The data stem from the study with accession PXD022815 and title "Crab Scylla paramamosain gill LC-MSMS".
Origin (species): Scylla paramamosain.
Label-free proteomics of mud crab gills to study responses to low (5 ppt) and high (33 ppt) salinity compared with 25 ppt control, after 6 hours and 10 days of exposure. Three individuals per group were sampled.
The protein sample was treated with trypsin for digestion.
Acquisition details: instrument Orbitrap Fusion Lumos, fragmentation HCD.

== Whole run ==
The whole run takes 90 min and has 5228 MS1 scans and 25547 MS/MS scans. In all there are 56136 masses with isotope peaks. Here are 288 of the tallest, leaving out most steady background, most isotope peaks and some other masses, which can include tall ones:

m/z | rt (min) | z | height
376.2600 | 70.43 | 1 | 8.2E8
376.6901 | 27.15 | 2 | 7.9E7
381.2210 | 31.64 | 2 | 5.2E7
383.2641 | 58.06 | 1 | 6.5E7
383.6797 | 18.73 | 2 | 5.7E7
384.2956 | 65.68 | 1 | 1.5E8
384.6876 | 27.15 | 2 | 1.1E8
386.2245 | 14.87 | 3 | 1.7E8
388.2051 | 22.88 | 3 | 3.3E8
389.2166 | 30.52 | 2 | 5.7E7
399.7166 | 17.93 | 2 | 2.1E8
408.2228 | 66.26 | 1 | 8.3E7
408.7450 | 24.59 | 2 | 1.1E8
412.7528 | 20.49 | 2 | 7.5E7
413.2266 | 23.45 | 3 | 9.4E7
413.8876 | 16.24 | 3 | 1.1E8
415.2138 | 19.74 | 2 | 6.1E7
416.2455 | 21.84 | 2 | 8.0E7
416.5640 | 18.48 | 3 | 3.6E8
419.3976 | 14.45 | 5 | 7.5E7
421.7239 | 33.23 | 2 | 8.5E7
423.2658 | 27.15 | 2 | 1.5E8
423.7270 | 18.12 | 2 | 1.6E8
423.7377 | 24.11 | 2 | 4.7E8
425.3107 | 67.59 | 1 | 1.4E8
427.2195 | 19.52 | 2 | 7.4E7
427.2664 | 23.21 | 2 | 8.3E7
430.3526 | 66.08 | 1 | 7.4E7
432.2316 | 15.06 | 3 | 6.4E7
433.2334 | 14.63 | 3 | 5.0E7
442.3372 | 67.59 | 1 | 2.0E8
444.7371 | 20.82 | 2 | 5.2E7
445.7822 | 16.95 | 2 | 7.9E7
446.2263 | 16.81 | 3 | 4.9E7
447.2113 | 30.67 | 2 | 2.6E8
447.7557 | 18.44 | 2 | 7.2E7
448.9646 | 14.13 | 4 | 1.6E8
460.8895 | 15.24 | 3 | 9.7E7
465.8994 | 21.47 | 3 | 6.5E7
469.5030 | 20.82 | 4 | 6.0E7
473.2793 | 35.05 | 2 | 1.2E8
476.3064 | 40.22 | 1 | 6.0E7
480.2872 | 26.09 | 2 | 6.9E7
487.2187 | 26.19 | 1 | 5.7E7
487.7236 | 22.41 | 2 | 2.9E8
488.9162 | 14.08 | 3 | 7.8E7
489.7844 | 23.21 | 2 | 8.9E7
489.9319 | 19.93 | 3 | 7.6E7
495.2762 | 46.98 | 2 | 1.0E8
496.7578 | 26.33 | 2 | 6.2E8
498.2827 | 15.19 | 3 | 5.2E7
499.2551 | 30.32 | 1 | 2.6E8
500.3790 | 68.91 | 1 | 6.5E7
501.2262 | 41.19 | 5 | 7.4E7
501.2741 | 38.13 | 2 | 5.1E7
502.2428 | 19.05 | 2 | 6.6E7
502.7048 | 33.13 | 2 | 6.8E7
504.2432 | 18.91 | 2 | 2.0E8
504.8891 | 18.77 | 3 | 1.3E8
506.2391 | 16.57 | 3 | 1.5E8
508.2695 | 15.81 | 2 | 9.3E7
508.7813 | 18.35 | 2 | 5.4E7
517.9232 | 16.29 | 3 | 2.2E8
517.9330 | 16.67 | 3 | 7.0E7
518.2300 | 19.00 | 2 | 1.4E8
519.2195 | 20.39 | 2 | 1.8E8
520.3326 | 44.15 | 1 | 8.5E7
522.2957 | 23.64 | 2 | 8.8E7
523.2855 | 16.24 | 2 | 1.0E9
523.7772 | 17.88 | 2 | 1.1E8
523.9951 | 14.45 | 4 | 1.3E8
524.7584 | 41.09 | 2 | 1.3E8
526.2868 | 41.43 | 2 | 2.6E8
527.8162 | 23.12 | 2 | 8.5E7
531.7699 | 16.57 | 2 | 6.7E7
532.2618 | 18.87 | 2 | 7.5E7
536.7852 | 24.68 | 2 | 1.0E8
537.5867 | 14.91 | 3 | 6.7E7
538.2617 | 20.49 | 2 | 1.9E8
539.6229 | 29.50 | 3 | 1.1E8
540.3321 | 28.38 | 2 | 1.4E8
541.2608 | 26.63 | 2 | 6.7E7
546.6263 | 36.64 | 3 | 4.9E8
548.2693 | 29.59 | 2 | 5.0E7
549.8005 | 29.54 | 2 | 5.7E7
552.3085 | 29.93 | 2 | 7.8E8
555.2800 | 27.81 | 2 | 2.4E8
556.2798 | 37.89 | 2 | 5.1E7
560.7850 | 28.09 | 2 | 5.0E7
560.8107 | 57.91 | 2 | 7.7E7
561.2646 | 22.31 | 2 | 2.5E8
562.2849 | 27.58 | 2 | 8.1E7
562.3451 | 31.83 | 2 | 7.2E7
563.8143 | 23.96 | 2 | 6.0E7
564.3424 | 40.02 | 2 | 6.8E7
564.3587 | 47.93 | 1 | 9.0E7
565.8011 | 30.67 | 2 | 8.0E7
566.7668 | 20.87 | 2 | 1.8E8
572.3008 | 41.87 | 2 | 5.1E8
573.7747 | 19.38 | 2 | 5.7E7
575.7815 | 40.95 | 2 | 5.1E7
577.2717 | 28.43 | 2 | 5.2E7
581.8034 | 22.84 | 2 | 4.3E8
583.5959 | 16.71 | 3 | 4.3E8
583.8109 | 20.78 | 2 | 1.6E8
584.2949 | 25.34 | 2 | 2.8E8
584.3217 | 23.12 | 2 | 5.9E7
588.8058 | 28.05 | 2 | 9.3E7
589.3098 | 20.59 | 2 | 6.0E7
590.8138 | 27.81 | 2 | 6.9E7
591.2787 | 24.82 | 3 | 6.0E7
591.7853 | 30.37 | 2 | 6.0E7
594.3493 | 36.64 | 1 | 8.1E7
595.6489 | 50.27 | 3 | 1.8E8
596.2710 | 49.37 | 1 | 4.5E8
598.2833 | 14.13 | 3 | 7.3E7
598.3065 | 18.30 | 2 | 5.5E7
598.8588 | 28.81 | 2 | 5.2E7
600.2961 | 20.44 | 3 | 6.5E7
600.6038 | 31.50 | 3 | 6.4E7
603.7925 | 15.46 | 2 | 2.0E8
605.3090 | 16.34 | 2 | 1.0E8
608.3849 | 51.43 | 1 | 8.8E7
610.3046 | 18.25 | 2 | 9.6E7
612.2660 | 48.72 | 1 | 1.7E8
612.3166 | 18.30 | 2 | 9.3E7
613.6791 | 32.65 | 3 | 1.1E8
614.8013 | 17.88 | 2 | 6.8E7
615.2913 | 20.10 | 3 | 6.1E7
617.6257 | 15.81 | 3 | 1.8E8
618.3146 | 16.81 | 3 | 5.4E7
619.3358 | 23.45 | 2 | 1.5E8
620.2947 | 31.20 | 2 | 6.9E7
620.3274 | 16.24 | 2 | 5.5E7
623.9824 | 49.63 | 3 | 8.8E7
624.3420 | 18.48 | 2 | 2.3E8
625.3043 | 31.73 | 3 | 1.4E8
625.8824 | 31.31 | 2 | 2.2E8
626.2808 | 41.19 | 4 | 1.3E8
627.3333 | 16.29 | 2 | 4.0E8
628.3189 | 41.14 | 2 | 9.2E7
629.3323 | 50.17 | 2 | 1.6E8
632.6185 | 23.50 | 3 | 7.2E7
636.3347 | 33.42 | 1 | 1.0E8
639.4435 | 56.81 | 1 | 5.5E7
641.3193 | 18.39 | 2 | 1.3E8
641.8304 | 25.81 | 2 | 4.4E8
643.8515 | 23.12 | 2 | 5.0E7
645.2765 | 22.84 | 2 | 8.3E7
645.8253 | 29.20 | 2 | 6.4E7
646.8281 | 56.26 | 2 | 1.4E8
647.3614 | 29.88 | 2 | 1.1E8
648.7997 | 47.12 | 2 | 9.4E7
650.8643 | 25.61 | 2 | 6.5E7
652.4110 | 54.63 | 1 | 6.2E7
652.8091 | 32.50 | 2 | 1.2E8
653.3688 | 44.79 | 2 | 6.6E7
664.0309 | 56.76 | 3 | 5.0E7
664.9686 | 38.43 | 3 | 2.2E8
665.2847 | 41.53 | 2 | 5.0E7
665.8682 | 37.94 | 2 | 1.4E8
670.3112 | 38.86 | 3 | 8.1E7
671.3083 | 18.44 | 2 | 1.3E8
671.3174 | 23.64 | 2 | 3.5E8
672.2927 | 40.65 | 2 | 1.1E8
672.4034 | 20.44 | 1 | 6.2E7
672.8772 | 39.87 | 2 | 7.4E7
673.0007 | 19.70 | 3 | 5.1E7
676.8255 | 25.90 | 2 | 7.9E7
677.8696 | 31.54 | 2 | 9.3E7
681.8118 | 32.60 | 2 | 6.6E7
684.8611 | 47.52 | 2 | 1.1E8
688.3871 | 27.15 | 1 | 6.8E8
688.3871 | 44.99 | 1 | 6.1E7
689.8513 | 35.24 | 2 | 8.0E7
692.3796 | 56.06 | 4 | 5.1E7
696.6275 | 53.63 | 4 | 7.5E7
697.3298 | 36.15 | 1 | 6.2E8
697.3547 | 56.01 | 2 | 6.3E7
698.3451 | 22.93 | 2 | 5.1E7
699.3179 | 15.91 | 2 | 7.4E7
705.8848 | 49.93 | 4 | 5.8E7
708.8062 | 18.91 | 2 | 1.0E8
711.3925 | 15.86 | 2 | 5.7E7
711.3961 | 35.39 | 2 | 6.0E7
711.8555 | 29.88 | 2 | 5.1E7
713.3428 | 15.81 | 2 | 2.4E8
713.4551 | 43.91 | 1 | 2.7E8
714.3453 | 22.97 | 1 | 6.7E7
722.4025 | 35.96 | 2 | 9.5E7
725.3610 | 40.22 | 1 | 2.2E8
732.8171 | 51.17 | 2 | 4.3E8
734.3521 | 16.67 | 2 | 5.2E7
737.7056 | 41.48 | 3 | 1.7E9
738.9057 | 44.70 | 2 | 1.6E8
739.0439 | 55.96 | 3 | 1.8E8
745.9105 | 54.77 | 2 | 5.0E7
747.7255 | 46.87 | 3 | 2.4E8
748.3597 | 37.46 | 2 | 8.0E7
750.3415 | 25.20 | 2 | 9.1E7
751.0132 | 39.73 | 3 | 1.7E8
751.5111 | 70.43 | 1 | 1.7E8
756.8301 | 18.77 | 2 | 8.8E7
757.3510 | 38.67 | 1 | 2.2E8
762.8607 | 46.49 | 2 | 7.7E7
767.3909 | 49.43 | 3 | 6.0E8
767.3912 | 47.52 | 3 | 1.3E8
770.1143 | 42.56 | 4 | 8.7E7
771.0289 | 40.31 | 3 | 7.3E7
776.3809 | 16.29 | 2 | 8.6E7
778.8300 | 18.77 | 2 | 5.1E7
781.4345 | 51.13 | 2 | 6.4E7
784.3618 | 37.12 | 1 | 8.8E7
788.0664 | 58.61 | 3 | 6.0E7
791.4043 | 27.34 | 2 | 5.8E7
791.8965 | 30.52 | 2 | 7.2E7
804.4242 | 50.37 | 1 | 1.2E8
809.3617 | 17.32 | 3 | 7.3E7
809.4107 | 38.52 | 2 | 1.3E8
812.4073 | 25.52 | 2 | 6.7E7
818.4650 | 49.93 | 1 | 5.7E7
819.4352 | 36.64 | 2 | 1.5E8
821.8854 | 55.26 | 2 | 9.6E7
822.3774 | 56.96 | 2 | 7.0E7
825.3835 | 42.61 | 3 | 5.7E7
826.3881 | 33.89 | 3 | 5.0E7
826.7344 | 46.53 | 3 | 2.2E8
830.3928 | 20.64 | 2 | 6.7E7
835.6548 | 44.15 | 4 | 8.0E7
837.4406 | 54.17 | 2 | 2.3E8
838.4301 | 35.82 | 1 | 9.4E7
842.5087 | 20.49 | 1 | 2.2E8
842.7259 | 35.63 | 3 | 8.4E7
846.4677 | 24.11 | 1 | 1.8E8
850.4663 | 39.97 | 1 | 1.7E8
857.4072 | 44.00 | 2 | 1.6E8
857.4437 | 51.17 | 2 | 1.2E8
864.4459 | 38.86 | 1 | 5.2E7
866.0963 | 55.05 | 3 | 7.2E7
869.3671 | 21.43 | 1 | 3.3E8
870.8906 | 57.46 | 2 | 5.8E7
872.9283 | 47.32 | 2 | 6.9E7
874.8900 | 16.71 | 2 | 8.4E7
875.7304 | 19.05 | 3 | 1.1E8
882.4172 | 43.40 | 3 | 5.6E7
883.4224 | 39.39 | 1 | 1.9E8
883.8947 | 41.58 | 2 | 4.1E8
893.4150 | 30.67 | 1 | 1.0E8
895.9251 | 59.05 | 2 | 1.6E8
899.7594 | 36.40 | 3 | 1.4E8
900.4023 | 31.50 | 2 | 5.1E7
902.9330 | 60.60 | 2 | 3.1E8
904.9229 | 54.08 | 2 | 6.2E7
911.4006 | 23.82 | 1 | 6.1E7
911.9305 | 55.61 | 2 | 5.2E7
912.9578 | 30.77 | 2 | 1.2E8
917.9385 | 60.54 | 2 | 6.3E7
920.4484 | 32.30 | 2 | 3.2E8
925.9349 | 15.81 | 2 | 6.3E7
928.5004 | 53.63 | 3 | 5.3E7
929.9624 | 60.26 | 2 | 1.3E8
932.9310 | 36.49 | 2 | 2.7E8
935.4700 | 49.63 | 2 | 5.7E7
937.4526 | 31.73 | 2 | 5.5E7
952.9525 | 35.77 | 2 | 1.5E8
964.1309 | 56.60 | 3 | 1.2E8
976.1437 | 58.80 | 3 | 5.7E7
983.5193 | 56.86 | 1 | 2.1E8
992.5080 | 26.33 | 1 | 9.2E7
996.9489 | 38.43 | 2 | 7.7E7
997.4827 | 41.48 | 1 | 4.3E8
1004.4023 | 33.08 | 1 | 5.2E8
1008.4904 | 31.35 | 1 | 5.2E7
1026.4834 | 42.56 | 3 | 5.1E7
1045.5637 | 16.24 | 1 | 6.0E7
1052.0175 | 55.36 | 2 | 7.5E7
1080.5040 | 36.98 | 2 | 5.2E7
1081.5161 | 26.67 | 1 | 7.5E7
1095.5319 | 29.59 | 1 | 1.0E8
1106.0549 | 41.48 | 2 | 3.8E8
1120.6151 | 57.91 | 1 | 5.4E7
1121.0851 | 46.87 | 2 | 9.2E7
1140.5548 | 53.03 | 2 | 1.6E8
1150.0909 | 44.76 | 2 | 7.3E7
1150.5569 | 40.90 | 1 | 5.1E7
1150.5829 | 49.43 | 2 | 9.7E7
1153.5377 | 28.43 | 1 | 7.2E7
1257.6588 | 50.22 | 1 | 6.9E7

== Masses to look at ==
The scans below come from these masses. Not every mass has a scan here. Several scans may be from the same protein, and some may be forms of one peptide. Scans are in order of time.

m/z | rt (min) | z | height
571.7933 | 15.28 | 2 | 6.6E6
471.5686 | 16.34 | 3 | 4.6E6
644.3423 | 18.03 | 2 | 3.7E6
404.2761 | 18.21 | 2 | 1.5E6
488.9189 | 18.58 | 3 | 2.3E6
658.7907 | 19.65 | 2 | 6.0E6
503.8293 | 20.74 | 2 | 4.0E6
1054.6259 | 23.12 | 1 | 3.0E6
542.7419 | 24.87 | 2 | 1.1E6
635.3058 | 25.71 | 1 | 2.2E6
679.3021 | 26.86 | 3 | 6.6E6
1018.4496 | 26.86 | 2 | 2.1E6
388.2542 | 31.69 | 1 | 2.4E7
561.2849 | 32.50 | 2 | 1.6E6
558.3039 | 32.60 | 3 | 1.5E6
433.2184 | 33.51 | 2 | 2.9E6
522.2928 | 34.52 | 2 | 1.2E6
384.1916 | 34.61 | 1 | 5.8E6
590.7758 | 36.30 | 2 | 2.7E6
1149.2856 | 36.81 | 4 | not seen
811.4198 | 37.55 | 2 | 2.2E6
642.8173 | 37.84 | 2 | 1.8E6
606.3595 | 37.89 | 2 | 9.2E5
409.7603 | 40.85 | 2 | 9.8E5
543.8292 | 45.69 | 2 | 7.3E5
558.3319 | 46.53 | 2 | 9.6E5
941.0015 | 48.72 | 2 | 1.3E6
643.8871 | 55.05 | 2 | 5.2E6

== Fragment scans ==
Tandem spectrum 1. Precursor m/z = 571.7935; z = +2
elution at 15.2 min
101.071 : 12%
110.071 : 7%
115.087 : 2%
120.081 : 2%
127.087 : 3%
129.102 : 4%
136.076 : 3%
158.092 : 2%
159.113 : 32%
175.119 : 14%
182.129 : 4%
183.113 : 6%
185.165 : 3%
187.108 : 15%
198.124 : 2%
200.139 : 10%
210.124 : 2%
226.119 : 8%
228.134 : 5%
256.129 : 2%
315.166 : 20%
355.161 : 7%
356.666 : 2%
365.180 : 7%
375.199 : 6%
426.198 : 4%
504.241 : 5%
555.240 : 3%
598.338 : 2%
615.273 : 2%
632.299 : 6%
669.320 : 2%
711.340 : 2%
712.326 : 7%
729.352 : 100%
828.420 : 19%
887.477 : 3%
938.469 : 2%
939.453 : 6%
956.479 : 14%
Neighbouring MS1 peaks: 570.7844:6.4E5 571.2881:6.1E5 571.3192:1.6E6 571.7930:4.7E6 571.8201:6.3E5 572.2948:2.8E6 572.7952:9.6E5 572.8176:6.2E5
Ion assignments: 175.119 y1+ +R, 375.199 y3+ +AE, 504.241 y4+ +E, 632.299 y5+ +Q, 729.352 y6+ +P, 365.180 y6++, 828.420 y7+ +V, 956.479 y8+ +Q, 187.108 b2+ +SV, 315.166 b3+ +Q, 158.092 y1-NH3+, 615.273 y5-NH3+, 711.340 y6-H2O+, 712.326 y6-NH3+, 356.666 y6-NH3++, 938.469 y8-H2O+, 939.453 y8-NH3+, 159.113 a2+, 198.124 PQ-CO internal, 200.139 VQ-CO internal, 226.119 PQ internal, 228.134 VQ internal, 355.161 PQE internal, 426.198 PQEA internal, 555.240 PQEAE internal, 101.071 immonium Q
Match: SVQVPQEAER
Estimated confidence: 0.99
Protein: Laminin subunit alpha (O3P69_010835, A0AAW0TGI6)

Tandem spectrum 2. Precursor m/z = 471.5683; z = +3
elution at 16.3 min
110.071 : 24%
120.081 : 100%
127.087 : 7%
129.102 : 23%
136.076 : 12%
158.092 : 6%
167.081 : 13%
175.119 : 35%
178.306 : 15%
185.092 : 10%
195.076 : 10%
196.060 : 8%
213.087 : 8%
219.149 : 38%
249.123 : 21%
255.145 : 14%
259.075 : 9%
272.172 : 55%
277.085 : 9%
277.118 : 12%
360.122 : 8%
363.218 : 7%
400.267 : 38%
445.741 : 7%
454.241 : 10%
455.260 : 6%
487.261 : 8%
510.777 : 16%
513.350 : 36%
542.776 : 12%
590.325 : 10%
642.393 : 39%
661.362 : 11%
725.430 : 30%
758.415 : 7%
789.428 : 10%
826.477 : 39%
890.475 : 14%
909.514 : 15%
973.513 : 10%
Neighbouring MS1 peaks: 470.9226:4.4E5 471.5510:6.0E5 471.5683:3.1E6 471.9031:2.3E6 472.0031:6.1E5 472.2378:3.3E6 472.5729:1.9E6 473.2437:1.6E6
Ion assignments: 175.119 y1+ +R, 272.172 y2+ +P, 400.267 y3+ +K, 513.350 y4+ +I, 642.393 y5+ +E, 789.428 y6+ +M(+15.99), 890.475 y7+ +T, 445.741 y7++, 158.092 y1-NH3+, 255.145 y2-NH3+, 725.430 y6-CH4SO+, 826.477 y7-CH4SO+, 973.513 y8-CH4SO+, 219.149 a2+, 249.123 FE-CO internal, 259.075 EM(+15.99)-H2O internal, 277.085 EM(+15.99) internal, 277.118 FE internal, 120.081 immonium F
Match: VFEM(+15.99)TM(+15.99)EIKPR
Estimated confidence: 0.99
Protein: Laminin subunit alpha (O3P69_010835, A0AAW0TGI6)

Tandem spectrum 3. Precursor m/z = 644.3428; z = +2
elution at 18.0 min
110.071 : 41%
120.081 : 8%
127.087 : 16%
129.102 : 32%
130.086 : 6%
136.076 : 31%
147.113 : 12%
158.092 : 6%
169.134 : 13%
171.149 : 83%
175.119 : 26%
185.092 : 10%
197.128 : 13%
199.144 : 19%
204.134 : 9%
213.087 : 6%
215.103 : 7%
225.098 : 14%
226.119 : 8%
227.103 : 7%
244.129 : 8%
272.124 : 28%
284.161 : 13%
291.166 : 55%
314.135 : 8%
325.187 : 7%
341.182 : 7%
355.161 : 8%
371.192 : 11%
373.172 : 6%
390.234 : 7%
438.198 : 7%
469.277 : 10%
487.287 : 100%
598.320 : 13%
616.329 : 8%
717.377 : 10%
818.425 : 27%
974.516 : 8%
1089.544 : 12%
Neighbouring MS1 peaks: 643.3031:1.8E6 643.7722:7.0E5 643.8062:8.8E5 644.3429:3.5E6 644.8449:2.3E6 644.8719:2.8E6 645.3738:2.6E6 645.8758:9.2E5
Ion assignments: 147.113 y1+ +K, 204.134 y2+ +G, 291.166 y3+ +S, 390.234 y4+ +V, 487.287 y5+ +P, 616.329 y6+ +E, 717.377 y7+ +T, 818.425 y8+ +T, 974.516 y10+ +GV, 1089.544 y11+ +D, 199.144 b2+ +VV, 371.192 b4+ +DG, 129.102 y1-H2O+, 130.086 y1-NH3+, 469.277 y5-H2O+, 598.320 y6-H2O+, 171.149 a2+, 169.134 PV-CO internal, 197.128 PV internal, 215.103 VD internal, 226.119 VSG-H2O internal, 227.103 EP internal, 244.129 VSG internal, 272.124 VDG internal, 284.161 PVS internal, 341.182 PVSG internal, 373.172 DGVT internal
Match: VVDGVTTEPVSGK
Estimated confidence: 0.99
Protein: Laminin subunit alpha (O3P69_010835, A0AAW0TGI6)

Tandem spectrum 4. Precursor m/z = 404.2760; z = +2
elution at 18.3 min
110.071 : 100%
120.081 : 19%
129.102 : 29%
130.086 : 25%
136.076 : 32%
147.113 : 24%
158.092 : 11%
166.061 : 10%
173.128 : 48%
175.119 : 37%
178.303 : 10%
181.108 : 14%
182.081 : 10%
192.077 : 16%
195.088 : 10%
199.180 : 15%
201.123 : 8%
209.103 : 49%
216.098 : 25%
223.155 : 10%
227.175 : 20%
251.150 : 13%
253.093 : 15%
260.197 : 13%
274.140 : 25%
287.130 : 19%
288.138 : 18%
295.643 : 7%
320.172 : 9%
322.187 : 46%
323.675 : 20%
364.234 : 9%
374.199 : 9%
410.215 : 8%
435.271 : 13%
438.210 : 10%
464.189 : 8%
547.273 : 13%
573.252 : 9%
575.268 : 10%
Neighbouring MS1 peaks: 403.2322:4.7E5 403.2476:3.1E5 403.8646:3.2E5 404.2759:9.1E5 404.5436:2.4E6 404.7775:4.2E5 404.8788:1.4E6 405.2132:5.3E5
Ion assignments: 147.113 y1+ +K, 260.197 y2+ +L, 209.103 b2+ +AH, 322.187 b3+ +I, 435.271 b4+ +I, 129.102 y1-H2O+, 130.086 y1-NH3+, 181.108 a2+, 364.234 HII internal, 110.071 immonium H
Match: AHIILLK
Estimated confidence: 0.98
Protein: Laminin subunit alpha (O3P69_010835, A0AAW0TGI6)

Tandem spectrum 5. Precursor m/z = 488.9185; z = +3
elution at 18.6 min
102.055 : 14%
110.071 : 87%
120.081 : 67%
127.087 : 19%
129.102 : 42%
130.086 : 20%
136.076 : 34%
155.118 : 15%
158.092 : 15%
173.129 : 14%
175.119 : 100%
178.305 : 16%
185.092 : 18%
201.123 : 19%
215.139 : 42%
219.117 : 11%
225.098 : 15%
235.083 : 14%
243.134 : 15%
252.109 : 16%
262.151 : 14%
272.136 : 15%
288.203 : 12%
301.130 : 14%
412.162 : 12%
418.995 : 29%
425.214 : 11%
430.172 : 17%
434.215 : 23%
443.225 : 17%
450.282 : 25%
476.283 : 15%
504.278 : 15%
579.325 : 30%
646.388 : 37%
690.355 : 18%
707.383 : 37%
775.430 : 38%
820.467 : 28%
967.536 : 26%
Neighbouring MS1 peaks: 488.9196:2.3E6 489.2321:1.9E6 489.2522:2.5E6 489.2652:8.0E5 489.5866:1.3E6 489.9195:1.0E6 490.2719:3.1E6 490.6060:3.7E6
Ion assignments: 175.119 y1+ +R, 450.282 y3+ +FK, 579.325 y4+ +E, 707.383 y5+ +Q, 820.467 y6+ +L, 967.536 y7+ +F, 158.092 y1-NH3+, 690.355 y5-NH3+, 434.215 b4-CH4SO+, 219.117 a2+, 252.109 NH internal, 102.055 immonium E, 110.071 immonium H, 120.081 immonium F
Match: M(+15.99)VNHFLQEFKR
Estimated confidence: 0.99
Protein: Heat shock 70 kDa protein cognate 4 (O3P69_009666, A0AAW0SHK9)

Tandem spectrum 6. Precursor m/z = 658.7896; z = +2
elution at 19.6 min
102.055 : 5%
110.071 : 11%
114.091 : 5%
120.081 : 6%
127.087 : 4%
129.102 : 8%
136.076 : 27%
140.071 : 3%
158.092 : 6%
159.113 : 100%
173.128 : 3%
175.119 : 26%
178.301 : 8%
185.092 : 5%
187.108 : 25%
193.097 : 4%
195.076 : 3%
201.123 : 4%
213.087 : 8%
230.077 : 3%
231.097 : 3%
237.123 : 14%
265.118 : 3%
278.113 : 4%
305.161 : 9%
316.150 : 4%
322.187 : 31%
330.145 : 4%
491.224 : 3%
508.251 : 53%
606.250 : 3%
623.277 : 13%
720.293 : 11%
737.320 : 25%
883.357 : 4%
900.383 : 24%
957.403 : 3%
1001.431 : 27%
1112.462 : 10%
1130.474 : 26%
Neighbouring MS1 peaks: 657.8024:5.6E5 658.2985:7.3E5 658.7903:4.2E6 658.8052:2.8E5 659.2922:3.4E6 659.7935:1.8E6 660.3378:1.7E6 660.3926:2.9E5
Ion assignments: 175.119 y1+ +R, 322.187 y2+ +F, 508.251 y4+ +GE, 623.277 y5+ +D, 737.320 y6+ +N, 900.383 y7+ +Y, 1001.431 y8+ +T, 1130.474 y9+ +E, 187.108 b2+ +SV, 316.150 b3+ +E, 158.092 y1-NH3+, 305.161 y2-NH3+, 491.224 y4-NH3+, 606.250 y5-NH3+, 720.293 y6-NH3+, 883.357 y7-NH3+, 1112.462 y9-H2O+, 159.113 a2+, 213.087 ET-H2O internal, 230.077 ND internal, 231.097 ET internal, 237.123 TY-CO internal, 265.118 TY internal, 278.113 YN internal, 102.055 immonium E, 120.081 immonium F, 136.076 immonium Y
Match: SVETYNDGEFR
Estimated confidence: 0.99
Protein: Laminin subunit alpha (O3P69_010835, A0AAW0TGI6)

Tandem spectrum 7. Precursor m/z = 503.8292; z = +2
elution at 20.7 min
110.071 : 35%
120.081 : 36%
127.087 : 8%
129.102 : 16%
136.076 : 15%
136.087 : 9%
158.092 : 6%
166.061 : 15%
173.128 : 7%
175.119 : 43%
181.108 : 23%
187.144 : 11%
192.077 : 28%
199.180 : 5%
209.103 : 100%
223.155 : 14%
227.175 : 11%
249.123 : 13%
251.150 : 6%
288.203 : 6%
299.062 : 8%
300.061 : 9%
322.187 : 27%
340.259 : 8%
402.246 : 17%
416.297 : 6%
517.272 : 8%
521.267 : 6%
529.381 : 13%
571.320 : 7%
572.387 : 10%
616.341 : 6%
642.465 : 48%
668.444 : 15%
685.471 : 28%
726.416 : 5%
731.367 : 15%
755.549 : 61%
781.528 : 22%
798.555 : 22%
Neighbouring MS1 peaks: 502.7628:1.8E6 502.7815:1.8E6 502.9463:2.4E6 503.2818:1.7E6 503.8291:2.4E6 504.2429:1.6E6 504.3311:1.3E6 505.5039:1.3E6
Ion assignments: 175.119 y1+ +R, 572.387 y4+ +LLK(+43.01), 685.471 y5+ +I, 798.555 y6+ +I, 209.103 b2+ +AH, 322.187 b3+ +I, 158.092 y1-NH3+, 668.444 y5-NH3+, 781.528 y6-NH3+, 181.108 a2+, 199.180 II-CO internal, 223.155 HI-CO internal, 227.175 II internal, 251.150 HI internal, 340.259 IIL internal, 110.071 immonium H
Match: AHIILLK(+43.01)R
Estimated confidence: 0.45
Protein: Laminin subunit alpha (O3P69_010835, A0AAW0TGI6), if the peptide is right

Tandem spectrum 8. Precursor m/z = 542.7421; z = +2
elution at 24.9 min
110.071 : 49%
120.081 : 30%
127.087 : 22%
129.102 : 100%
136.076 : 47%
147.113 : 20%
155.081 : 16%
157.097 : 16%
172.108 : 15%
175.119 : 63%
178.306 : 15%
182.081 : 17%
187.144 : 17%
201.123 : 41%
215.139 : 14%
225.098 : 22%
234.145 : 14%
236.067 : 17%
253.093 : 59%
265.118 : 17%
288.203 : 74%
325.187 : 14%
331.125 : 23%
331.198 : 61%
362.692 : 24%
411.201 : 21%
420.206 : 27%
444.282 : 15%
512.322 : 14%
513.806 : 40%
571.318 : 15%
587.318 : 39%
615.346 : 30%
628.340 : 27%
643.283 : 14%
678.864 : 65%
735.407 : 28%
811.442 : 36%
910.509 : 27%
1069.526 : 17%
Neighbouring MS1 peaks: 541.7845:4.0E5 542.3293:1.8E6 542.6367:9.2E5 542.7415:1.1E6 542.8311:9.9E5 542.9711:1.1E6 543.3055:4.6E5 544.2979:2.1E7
Ion assignments: no ion series assigned
Match: unassigned

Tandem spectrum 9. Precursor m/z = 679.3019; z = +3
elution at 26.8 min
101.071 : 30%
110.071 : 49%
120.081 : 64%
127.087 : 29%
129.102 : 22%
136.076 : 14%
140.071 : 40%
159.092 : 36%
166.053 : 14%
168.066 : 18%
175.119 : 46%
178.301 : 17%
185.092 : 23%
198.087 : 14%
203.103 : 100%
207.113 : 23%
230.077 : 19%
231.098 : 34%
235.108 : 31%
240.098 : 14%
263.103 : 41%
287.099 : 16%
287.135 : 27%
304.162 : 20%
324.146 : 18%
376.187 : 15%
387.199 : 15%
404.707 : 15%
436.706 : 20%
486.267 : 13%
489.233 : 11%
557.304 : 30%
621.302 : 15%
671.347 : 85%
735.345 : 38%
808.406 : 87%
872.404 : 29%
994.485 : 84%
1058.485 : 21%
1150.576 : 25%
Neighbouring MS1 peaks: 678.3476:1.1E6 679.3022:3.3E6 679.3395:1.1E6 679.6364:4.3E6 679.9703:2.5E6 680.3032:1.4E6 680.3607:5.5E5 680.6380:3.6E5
Ion assignments: 175.119 y1+ +R, 304.162 y2+ +E, 621.302 y5+ +AVM(+15.99), 735.345 y6+ +N, 872.404 y7+ +H, 436.706 y7++, 1058.485 y8+ +W, 231.098 b2+ +TE, 287.135 y2-NH3+, 387.199 y3-CH4SO+, 486.267 y4-CH4SO+, 557.304 y5-CH4SO+, 671.347 y6-CH4SO+, 808.406 y7-CH4SO+, 404.707 y7-CH4SO++, 994.485 y8-CH4SO+, 1150.576 y10-CH4SO+, 203.103 a2+, 287.099 NDG internal, 101.071 immonium Q, 110.071 immonium H, 120.081 immonium F, 159.092 immonium W
Match: TEQSFNDGVWHNAVM(+15.99)ER
Estimated confidence: 0.90
Protein: Laminin subunit alpha (O3P69_010835, A0AAW0TGI6)

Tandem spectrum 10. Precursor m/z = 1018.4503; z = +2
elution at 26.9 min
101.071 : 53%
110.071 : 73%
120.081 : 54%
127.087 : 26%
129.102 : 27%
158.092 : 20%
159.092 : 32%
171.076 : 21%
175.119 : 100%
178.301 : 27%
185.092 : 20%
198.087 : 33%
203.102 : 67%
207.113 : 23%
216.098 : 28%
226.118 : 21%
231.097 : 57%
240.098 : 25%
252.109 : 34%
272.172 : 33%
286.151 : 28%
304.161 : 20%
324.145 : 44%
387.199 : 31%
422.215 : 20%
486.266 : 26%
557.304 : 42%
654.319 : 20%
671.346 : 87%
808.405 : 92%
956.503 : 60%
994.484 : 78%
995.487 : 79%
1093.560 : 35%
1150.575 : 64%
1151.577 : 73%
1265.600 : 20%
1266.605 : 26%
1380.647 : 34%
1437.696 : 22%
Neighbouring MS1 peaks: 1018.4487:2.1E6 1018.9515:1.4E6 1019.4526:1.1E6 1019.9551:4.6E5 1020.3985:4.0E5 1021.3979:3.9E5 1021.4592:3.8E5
The same neutral mass as scan 9, at another charge and at about the same time. Recurring here: scan 9's b2+, y1+ and y2+.
Ion assignments: 175.119 y1+ +R, 304.161 y2+ +E, 231.097 b2+ +TE, 158.092 y1-NH3+, 286.151 y2-H2O+, 387.199 y3-CH4SO+, 486.266 y4-CH4SO+, 557.304 y5-CH4SO+, 671.346 y6-CH4SO+, 808.405 y7-CH4SO+, 994.484 y8-CH4SO+, 1093.560 y9-CH4SO+, 1150.575 y10-CH4SO+, 1265.600 y11-CH4SO+, 203.102 a2+, 422.215 HNAV internal, 101.071 immonium Q, 110.071 immonium H, 120.081 immonium F, 159.092 immonium W, 995.487 y8-CH4SO+ M+1, 1151.577 y10-CH4SO+ M+1, 1266.605 y11-CH4SO+ M+1
Match: TEQSFNDGVWHNAVM(+15.99)ER
Estimated confidence: 0.60
Protein: Laminin subunit alpha (O3P69_010835, A0AAW0TGI6), if the peptide is right

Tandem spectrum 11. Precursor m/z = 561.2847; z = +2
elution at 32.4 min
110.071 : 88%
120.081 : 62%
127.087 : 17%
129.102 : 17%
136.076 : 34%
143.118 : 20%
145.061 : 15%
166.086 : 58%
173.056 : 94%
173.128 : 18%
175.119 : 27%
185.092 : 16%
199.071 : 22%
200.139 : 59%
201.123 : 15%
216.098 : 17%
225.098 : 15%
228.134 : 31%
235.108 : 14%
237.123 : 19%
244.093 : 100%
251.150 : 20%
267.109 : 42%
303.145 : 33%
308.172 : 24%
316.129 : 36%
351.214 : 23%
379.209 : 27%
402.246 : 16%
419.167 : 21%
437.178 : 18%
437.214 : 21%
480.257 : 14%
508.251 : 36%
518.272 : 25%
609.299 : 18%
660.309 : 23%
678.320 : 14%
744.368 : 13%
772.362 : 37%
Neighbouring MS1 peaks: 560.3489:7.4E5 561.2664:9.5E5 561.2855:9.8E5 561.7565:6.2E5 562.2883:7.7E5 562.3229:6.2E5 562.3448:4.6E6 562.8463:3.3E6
Ion assignments: 166.086 y1+ +F, 237.123 y2+ +A, 609.299 b5+, 772.362 b6+ +Y, 744.368 a6+, 110.071 immonium H, 120.081 immonium F, 136.076 immonium Y
Match: KDHLDYIAF
Estimated confidence: 0.80
Protein: Laminin subunit alpha (O3P69_010835, A0AAW0TGI6), if the peptide is right

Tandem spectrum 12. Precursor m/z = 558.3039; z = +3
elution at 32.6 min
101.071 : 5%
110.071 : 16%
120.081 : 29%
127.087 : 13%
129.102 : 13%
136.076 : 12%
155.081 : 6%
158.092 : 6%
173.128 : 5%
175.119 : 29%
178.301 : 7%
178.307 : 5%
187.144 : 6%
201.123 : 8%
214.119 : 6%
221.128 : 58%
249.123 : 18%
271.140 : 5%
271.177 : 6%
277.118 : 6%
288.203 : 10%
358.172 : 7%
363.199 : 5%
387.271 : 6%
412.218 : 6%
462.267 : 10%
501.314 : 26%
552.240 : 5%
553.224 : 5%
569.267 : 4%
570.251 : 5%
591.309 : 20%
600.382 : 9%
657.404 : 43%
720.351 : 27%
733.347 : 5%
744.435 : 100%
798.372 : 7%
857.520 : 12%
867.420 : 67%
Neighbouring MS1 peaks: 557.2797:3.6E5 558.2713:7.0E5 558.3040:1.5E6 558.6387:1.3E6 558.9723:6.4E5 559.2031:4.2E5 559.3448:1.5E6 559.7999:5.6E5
Ion assignments: 175.119 y1+ +R, 288.203 y2+ +L, 387.271 y3+ +V, 501.314 y4+ +N, 600.382 y5+ +V, 657.404 y6+ +G, 744.435 y7+ +S, 857.520 y8+ +I, 358.172 b7++, 158.092 y1-NH3+, 271.177 y2-NH3+, 569.267 b5-H2O+, 570.251 b5-NH3+, 798.372 b8-H2O+, 101.071 a1+, 173.128 IS-CO internal, 201.123 IS internal, 214.119 VN internal, 271.140 GVN internal
Match: QATK(+43.01)DAGTISGVNVLR
Estimated confidence: 0.75
Close rivals: (+43.01)-QATKDAGTISGVNVLR (prob. 0.10)
Localization is not certain.
Protein: Heat shock 70 kDa protein cognate 4 (O3P69_009666, A0AAW0SHK9)

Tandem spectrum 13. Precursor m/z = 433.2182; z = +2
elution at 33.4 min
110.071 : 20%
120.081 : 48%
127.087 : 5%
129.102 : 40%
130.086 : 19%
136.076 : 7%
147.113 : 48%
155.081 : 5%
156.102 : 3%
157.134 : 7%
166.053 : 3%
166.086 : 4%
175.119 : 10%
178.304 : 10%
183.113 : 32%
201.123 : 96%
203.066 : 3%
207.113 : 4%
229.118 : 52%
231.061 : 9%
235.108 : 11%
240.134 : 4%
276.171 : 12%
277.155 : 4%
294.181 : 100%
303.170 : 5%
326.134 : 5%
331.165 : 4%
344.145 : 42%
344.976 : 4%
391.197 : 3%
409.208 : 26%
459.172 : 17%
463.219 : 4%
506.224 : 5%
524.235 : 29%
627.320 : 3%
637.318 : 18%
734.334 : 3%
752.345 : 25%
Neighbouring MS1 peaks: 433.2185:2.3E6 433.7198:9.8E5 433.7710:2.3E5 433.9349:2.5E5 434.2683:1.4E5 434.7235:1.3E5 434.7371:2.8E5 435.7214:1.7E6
Ion assignments: 147.113 y1+ +K, 294.181 y2+ +F, 409.208 y3+ +D, 524.235 y4+ +D, 637.318 y5+ +I, 752.345 y6+ +D, 229.118 b2+ +LD, 129.102 y1-H2O+, 130.086 y1-NH3+, 276.171 y2-H2O+, 277.155 y2-NH3+, 391.197 y3-H2O+, 506.224 y4-H2O+, 734.334 y6-H2O+, 201.123 a2+, 203.066 DD-CO internal, 231.061 DD internal, 344.145 DID internal, 459.172 DIDD internal, 120.081 immonium F
Match: LDIDDFK
Estimated confidence: 0.99
Protein: Laminin subunit alpha (O3P69_010835, A0AAW0TGI6)

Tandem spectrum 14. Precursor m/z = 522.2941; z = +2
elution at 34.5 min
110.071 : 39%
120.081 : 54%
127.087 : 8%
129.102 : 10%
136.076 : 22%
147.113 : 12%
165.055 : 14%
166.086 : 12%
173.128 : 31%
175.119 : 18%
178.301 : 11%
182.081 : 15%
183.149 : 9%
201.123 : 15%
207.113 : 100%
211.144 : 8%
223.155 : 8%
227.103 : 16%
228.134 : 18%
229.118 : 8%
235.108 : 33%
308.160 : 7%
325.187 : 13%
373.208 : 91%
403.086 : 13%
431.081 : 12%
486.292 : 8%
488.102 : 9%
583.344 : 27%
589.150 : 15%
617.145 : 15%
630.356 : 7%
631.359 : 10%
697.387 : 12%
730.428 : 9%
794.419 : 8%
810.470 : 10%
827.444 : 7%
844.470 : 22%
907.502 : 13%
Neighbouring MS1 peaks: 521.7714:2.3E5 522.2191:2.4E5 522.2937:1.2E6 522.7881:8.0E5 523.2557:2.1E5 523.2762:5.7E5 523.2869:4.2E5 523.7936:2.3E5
Ion assignments: 175.119 y1+ +R, 630.356 y5+, 201.123 b2+ +SL, 173.128 a2+
Match: SLNVQDLVR
Estimated confidence: 0.40
Protein: Cysteine--tRNA ligase, cytoplasmic (O3P69_006115, A0AAW0U538), if the peptide is right

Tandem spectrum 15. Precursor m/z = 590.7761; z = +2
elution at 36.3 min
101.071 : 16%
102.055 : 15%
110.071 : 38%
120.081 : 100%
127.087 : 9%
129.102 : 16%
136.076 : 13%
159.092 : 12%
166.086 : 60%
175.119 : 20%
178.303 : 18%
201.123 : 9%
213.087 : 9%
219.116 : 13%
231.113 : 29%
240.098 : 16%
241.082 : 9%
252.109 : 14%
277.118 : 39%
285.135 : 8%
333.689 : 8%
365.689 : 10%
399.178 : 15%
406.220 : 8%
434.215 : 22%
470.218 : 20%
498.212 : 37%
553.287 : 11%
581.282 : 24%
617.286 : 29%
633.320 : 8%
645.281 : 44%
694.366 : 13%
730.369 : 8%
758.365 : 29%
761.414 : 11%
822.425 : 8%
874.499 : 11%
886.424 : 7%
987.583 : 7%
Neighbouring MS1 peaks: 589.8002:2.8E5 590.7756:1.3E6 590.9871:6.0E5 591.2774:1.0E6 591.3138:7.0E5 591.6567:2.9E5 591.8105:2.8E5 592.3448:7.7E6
Ion assignments: 166.086 y1+ +F, 498.212 b4+, 645.281 b5+ +F, 758.365 b6+ +L, 886.424 b7+ +Q, 277.118 y2-H2O+, 434.215 b4-CH4SO+, 581.282 b5-CH4SO+, 694.366 b6-CH4SO+, 822.425 b7-CH4SO+, 219.116 a2+, 470.218 a4+, 617.286 a5+, 730.369 a6+, 252.109 NH internal, 285.135 HF internal, 399.178 NHF internal, 101.071 immonium Q, 102.055 immonium E, 110.071 immonium H, 120.081 immonium F
Match: M(+15.99)VNHFLQEF
Estimated confidence: 0.99
Protein: Heat shock 70 kDa protein cognate 4 (O3P69_009666, A0AAW0SHK9)

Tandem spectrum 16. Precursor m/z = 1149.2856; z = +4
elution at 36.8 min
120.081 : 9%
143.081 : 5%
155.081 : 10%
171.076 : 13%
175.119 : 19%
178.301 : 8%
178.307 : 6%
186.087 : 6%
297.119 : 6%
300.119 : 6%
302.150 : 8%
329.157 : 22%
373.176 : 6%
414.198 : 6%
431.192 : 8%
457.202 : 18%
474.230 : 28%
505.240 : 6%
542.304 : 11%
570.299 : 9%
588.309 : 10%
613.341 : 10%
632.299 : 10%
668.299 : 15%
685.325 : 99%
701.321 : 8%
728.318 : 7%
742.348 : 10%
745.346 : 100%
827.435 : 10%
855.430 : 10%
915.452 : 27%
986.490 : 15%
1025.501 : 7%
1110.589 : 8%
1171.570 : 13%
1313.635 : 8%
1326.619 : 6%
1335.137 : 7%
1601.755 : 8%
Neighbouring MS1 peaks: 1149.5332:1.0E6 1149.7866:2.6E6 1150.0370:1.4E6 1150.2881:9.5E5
Ion assignments: 505.240 b8-NH3++, 120.081 immonium F
Match: QQQQKQEQAVPPINPKEMFHTSEYSQWDAN(+0.98)GLPTHDAEGK as its M+1 isotope
Estimated confidence: 0.25
Close rivals: ISAEDMAAMSLGDHHITSYGTFSFM(+15.99)AALMGNGNITHPLTTNPR (prob. 0.20); QQQQKQEQAVPPIN(+0.98)PKEMFHTSEYSQWDANGLPTHDAEGK as its M+1 isotope (prob. 0.05)
Protein: Cysteine--tRNA ligase, cytoplasmic (O3P69_006115, A0AAW0U538), if the peptide is right

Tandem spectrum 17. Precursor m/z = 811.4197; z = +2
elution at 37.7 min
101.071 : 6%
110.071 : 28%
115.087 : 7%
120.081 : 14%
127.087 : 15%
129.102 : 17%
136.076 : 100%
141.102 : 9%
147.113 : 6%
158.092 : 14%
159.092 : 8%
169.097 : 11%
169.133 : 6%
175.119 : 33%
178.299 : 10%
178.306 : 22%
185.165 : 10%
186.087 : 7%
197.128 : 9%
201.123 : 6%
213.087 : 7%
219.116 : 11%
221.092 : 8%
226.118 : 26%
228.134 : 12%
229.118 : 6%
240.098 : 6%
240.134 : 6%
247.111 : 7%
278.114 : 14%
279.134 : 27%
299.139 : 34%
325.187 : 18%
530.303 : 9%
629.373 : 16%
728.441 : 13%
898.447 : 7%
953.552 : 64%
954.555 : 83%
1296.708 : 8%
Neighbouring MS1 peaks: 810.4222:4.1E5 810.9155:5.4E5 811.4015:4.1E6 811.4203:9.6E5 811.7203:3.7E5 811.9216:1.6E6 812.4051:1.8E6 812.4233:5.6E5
Ion assignments: 175.119 y1+ +R, 530.303 y4+ +QQV, 629.373 y5+ +V, 728.441 y6+ +V, 953.552 y8+ +PQ, 158.092 y1-NH3+, 299.139 a2+, 228.134 GGL internal, 278.114 YGG internal, 325.187 PQV internal, 101.071 immonium Q, 136.076 immonium Y
Match: YYGGLDPQVVQQVR
Estimated confidence: 0.90
Protein: Laminin subunit alpha (O3P69_010835, A0AAW0TGI6)

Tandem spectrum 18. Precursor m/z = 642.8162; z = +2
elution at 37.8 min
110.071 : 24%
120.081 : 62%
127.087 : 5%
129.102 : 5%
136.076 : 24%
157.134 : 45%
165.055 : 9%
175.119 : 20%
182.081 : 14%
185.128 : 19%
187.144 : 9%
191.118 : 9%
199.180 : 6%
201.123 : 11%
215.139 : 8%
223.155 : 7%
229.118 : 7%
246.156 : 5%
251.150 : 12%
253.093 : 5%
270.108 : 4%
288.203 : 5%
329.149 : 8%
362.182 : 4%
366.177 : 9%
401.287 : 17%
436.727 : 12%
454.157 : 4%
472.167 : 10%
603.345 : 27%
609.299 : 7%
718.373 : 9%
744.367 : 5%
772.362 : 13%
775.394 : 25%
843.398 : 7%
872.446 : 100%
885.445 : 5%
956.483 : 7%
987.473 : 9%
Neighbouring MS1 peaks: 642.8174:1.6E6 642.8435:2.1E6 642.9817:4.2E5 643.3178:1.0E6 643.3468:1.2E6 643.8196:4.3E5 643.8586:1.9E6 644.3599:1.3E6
Ion assignments: 182.081 y1+ +Y, 329.149 y2+ +F, 609.299 b5+, 772.362 b6+ +Y, 885.445 b7+ +I, 956.483 b8+ +A, 744.367 a6+, 366.177 DHL internal, 110.071 immonium H, 120.081 immonium F, 136.076 immonium Y
Match: KDHLDYIAFY
Estimated confidence: 0.90
Protein: Laminin subunit alpha (O3P69_010835, A0AAW0TGI6)

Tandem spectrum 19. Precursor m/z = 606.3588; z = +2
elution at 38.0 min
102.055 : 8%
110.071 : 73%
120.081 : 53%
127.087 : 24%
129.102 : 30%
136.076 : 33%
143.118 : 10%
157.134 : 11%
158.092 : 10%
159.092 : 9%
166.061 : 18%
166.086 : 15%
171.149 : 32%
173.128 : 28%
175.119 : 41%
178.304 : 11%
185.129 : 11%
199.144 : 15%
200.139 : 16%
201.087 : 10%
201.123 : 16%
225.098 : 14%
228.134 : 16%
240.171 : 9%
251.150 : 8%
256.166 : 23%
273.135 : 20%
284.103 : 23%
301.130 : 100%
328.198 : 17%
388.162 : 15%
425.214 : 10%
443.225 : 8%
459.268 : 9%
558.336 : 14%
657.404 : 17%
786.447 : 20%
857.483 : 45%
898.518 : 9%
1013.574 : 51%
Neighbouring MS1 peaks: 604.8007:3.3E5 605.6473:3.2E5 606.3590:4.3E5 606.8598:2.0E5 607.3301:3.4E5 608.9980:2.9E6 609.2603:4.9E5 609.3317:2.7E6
Ion assignments: 175.119 y1+ +R, 459.268 y4+ +GNI, 558.336 y5+ +V, 657.404 y6+ +V, 786.447 y7+ +E, 857.483 y8+ +A, 1013.574 y10+ +GV, 199.144 b2+ +VV, 256.166 b3+ +G, 158.092 y1-NH3+, 171.149 a2+, 228.134 GVA internal, 102.055 immonium E
Match: VVGVAEVVGNIR
Estimated confidence: 0.99
Protein: Cysteine--tRNA ligase, cytoplasmic (O3P69_006115, A0AAW0U538)

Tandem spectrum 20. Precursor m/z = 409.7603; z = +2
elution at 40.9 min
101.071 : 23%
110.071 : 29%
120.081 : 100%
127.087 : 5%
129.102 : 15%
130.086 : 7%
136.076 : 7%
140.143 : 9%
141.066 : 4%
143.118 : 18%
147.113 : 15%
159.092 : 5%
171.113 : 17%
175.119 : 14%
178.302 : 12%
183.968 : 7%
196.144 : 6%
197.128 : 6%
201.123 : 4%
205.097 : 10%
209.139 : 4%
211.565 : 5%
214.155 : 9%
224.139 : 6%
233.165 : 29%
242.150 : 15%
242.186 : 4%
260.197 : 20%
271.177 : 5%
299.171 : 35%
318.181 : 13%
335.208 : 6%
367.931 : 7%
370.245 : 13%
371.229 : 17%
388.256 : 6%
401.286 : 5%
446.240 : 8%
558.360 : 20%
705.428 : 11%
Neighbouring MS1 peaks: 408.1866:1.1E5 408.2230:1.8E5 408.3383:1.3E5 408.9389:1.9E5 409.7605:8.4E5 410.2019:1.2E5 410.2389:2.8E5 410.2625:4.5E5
Ion assignments: 147.113 y1+ +K, 260.197 y2+ +L, 388.256 y3+ +Q, 558.360 y5+ +GL, 705.428 y6+ +F, 318.181 b3+ +LFG, 129.102 y1-H2O+, 130.086 y1-NH3+, 242.186 y2-H2O+, 370.245 y3-H2O+, 371.229 y3-NH3+, 233.165 a2+, 143.118 GL-CO internal, 171.113 GL internal, 205.097 FG internal, 214.155 LQ-CO internal, 242.150 LQ internal, 299.171 GLQ internal, 446.240 FGLQ internal, 101.071 immonium Q, 120.081 immonium F
Match: LFGLQLK
Estimated confidence: 0.99
Protein: Laminin subunit alpha (O3P69_010835, A0AAW0TGI6)

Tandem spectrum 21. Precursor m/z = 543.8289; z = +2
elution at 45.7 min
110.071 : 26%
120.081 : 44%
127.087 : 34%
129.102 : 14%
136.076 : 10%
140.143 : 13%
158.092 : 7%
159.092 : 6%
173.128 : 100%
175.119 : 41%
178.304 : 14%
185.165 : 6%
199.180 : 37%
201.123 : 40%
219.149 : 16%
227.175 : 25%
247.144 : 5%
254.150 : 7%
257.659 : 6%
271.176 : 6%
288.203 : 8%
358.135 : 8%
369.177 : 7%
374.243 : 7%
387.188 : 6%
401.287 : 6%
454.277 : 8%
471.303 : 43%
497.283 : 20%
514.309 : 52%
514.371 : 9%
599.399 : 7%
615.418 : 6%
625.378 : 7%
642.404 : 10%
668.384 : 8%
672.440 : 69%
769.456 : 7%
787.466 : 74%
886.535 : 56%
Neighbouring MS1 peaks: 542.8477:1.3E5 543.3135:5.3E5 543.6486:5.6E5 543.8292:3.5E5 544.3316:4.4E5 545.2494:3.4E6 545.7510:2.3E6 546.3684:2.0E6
Ion assignments: 175.119 y1+ +R, 288.203 y2+ +L, 401.287 y3+ +I, 514.371 y4+ +L, 615.418 y5+ +T, 672.440 y6+ +G, 787.466 y7+ +D, 886.535 y8+ +V, 201.123 b2+ +SL, 158.092 y1-NH3+, 271.176 y2-NH3+, 769.456 y7-H2O+, 173.128 a2+, 199.180 LI-CO internal, 227.175 LI internal, 387.188 DGTL internal
Match: SLVDGTLILR
Estimated confidence: 0.99
Protein: Laminin subunit alpha (O3P69_010835, A0AAW0TGI6)

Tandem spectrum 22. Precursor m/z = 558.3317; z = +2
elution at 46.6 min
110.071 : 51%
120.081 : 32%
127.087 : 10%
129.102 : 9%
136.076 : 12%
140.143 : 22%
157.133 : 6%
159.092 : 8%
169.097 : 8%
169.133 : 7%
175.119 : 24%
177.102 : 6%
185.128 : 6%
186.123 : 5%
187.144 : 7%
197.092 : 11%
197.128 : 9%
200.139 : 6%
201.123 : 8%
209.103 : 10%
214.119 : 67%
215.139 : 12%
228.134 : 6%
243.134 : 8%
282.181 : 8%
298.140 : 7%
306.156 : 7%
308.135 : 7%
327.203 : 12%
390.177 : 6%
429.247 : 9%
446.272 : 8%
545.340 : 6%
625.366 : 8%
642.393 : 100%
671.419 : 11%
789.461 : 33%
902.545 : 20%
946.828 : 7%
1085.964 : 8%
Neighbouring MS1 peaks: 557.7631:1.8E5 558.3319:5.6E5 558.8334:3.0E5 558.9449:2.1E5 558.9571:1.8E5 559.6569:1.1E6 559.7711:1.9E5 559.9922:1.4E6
Ion assignments: 175.119 y1+ +R, 446.272 y4+ +TGL, 545.340 y5+ +V, 642.393 y6+ +P, 789.461 y7+ +F, 902.545 y8+ +L, 214.119 b2+ +VN, 327.203 b3+ +L, 429.247 y4-NH3+, 625.366 y6-NH3+, 197.092 b2-NH3+, 186.123 a2+, 169.133 PV-CO internal, 197.128 PV internal, 200.139 NL-CO internal, 201.123 VT internal, 228.134 NL internal, 120.081 immonium F
Match: VNLFPVTGLR
Estimated confidence: 0.99
Protein: Laminin subunit alpha (O3P69_010835, A0AAW0TGI6)

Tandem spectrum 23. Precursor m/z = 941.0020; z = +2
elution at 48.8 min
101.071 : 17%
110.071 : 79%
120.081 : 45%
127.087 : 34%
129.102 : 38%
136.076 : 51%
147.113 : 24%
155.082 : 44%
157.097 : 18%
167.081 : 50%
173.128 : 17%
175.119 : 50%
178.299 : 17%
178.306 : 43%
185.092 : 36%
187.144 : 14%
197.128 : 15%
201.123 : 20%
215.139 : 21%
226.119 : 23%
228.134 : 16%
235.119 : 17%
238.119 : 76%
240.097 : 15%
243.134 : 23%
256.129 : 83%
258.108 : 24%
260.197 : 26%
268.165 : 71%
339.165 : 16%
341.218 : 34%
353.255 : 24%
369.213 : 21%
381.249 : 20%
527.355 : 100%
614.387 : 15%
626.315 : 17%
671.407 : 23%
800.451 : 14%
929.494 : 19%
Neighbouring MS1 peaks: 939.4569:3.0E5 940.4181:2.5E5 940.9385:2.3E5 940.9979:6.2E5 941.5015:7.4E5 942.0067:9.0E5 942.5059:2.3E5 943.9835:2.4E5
Ion assignments: 147.113 y1+ +K, 260.197 y2+ +L, 527.355 y5+ +PGL, 614.387 y6+ +S, 671.407 y7+ +G, 800.451 y8+ +E, 929.494 y9+ +E, 228.134 b3+ +GAV, 129.102 y1-H2O+, 101.071 a2+
Match: GAVPSAIEQVEEGSPGLLK
Estimated confidence: 0.90
Protein: Glutaredoxin-2, mitochondrial (O3P69_019429, A0AAW0SX22)

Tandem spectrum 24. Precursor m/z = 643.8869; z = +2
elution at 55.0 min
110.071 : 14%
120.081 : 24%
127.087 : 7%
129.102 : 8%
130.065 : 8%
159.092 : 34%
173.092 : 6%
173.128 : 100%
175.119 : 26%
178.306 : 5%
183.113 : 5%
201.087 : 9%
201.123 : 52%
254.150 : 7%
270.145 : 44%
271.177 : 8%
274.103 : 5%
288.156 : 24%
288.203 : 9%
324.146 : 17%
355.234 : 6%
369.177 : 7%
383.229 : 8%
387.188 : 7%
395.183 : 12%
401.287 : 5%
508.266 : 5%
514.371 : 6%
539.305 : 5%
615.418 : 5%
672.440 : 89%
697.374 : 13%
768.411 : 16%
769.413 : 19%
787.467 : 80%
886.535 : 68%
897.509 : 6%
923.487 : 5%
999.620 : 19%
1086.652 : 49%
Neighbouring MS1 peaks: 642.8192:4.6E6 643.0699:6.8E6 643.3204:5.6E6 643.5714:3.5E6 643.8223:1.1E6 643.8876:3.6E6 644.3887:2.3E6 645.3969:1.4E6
Against scan 21, the neutral mass is about 200.12 Da heavier. The peaks in common include scan 21's y1+, y2+, y3+, y4+, y5+, y6+, y7+ and y8+.
Ion assignments: 175.119 y1+ +R, 288.203 y2+ +L, 401.287 y3+ +I, 514.371 y4+ +L, 615.418 y5+ +T, 672.440 y6+ +G, 787.467 y7+ +D, 886.535 y8+ +V, 999.620 y9+ +L, 1086.652 y10+ +S, 201.123 b2+ +SL, 288.156 b3+ +S, 271.177 y2-NH3+, 183.113 b2-H2O+, 270.145 b3-H2O+, 383.229 b4-H2O+, 173.128 a2+, 274.103 DGT internal, 387.188 DGTL internal
Match: SLSLVDGTLILR
Estimated confidence: 0.99
Protein: Laminin subunit alpha (O3P69_010835, A0AAW0TGI6)

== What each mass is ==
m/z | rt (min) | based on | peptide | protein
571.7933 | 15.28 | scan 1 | SVQVPQEAER | Laminin subunit alpha (A0AAW0TGI6)
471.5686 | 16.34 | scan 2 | VFEM(+15.99)TM(+15.99)EIKPR | Laminin subunit alpha (A0AAW0TGI6)
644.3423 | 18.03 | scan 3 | VVDGVTTEPVSGK | Laminin subunit alpha (A0AAW0TGI6)
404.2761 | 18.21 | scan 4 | AHIILLK | Laminin subunit alpha (A0AAW0TGI6)
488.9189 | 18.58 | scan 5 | M(+15.99)VNHFLQEFKR | Heat shock 70 kDa protein cognate 4 (A0AAW0SHK9)
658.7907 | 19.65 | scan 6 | SVETYNDGEFR | Laminin subunit alpha (A0AAW0TGI6)
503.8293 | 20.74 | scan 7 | AHIILLK(+43.01)R (only a guess) | Laminin subunit alpha (A0AAW0TGI6), if the peptide is right
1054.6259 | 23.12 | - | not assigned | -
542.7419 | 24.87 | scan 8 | not assigned | -
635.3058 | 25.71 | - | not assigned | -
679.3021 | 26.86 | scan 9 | TEQSFNDGVWHNAVM(+15.99)ER | Laminin subunit alpha (A0AAW0TGI6)
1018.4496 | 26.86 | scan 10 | TEQSFNDGVWHNAVM(+15.99)ER (uncertain) | Laminin subunit alpha (A0AAW0TGI6), if the peptide is right
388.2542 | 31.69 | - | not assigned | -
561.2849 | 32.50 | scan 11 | KDHLDYIAF (uncertain) | Laminin subunit alpha (A0AAW0TGI6), if the peptide is right
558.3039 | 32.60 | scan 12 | QATK(+43.01)DAGTISGVNVLR (site uncertain) | Heat shock 70 kDa protein cognate 4 (A0AAW0SHK9)
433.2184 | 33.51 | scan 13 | LDIDDFK | Laminin subunit alpha (A0AAW0TGI6)
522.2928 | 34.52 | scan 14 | SLNVQDLVR (only a guess) | Cysteine--tRNA ligase, cytoplasmic (A0AAW0U538), if the peptide is right
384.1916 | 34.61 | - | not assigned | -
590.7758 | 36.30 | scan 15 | M(+15.99)VNHFLQEF | Heat shock 70 kDa protein cognate 4 (A0AAW0SHK9)
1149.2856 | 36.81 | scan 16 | QQQQKQEQAVPPINPKEMFHTSEYSQWDAN(+0.98)GLPTHDAEGK as its M+1 isotope (only a guess) | Cysteine--tRNA ligase, cytoplasmic (A0AAW0U538), if the peptide is right
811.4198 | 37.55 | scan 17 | YYGGLDPQVVQQVR | Laminin subunit alpha (A0AAW0TGI6)
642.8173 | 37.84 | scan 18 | KDHLDYIAFY | Laminin subunit alpha (A0AAW0TGI6)
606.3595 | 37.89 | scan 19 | VVGVAEVVGNIR | Cysteine--tRNA ligase, cytoplasmic (A0AAW0U538)
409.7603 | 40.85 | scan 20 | LFGLQLK | Laminin subunit alpha (A0AAW0TGI6)
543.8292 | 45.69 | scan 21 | SLVDGTLILR | Laminin subunit alpha (A0AAW0TGI6)
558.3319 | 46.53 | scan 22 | VNLFPVTGLR | Laminin subunit alpha (A0AAW0TGI6)
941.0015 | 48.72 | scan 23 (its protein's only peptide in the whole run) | GAVPSAIEQVEEGSPGLLK | Glutaredoxin-2, mitochondrial (A0AAW0SX22) (rests on one peptide)
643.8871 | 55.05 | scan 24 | SLSLVDGTLILR | Laminin subunit alpha (A0AAW0TGI6)

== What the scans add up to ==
- Scans 1, 2, 3, 4, 6, 9, 13, 17, 18, 20, 21, 22 and 24: 13 peptides of Laminin subunit alpha (O3P69_010835, A0AAW0TGI6). These scans cover residues 2890-2899, 2917-2923, 2968-2978, 3120-3131, 3165-3171, 3174-3183, 3383-3392, 3413-3429, 3462-3475, 3527-3533, 3540-3550 and 3618-3630 of its 3695 residues. Scans 7, 10 and 11 may belong here too.
- Scans 5, 12 and 15: 3 peptides of Heat shock 70 kDa protein cognate 4 (O3P69_009666, A0AAW0SHK9). These scans cover residues 195-210 and 276-286 of its 689 residues.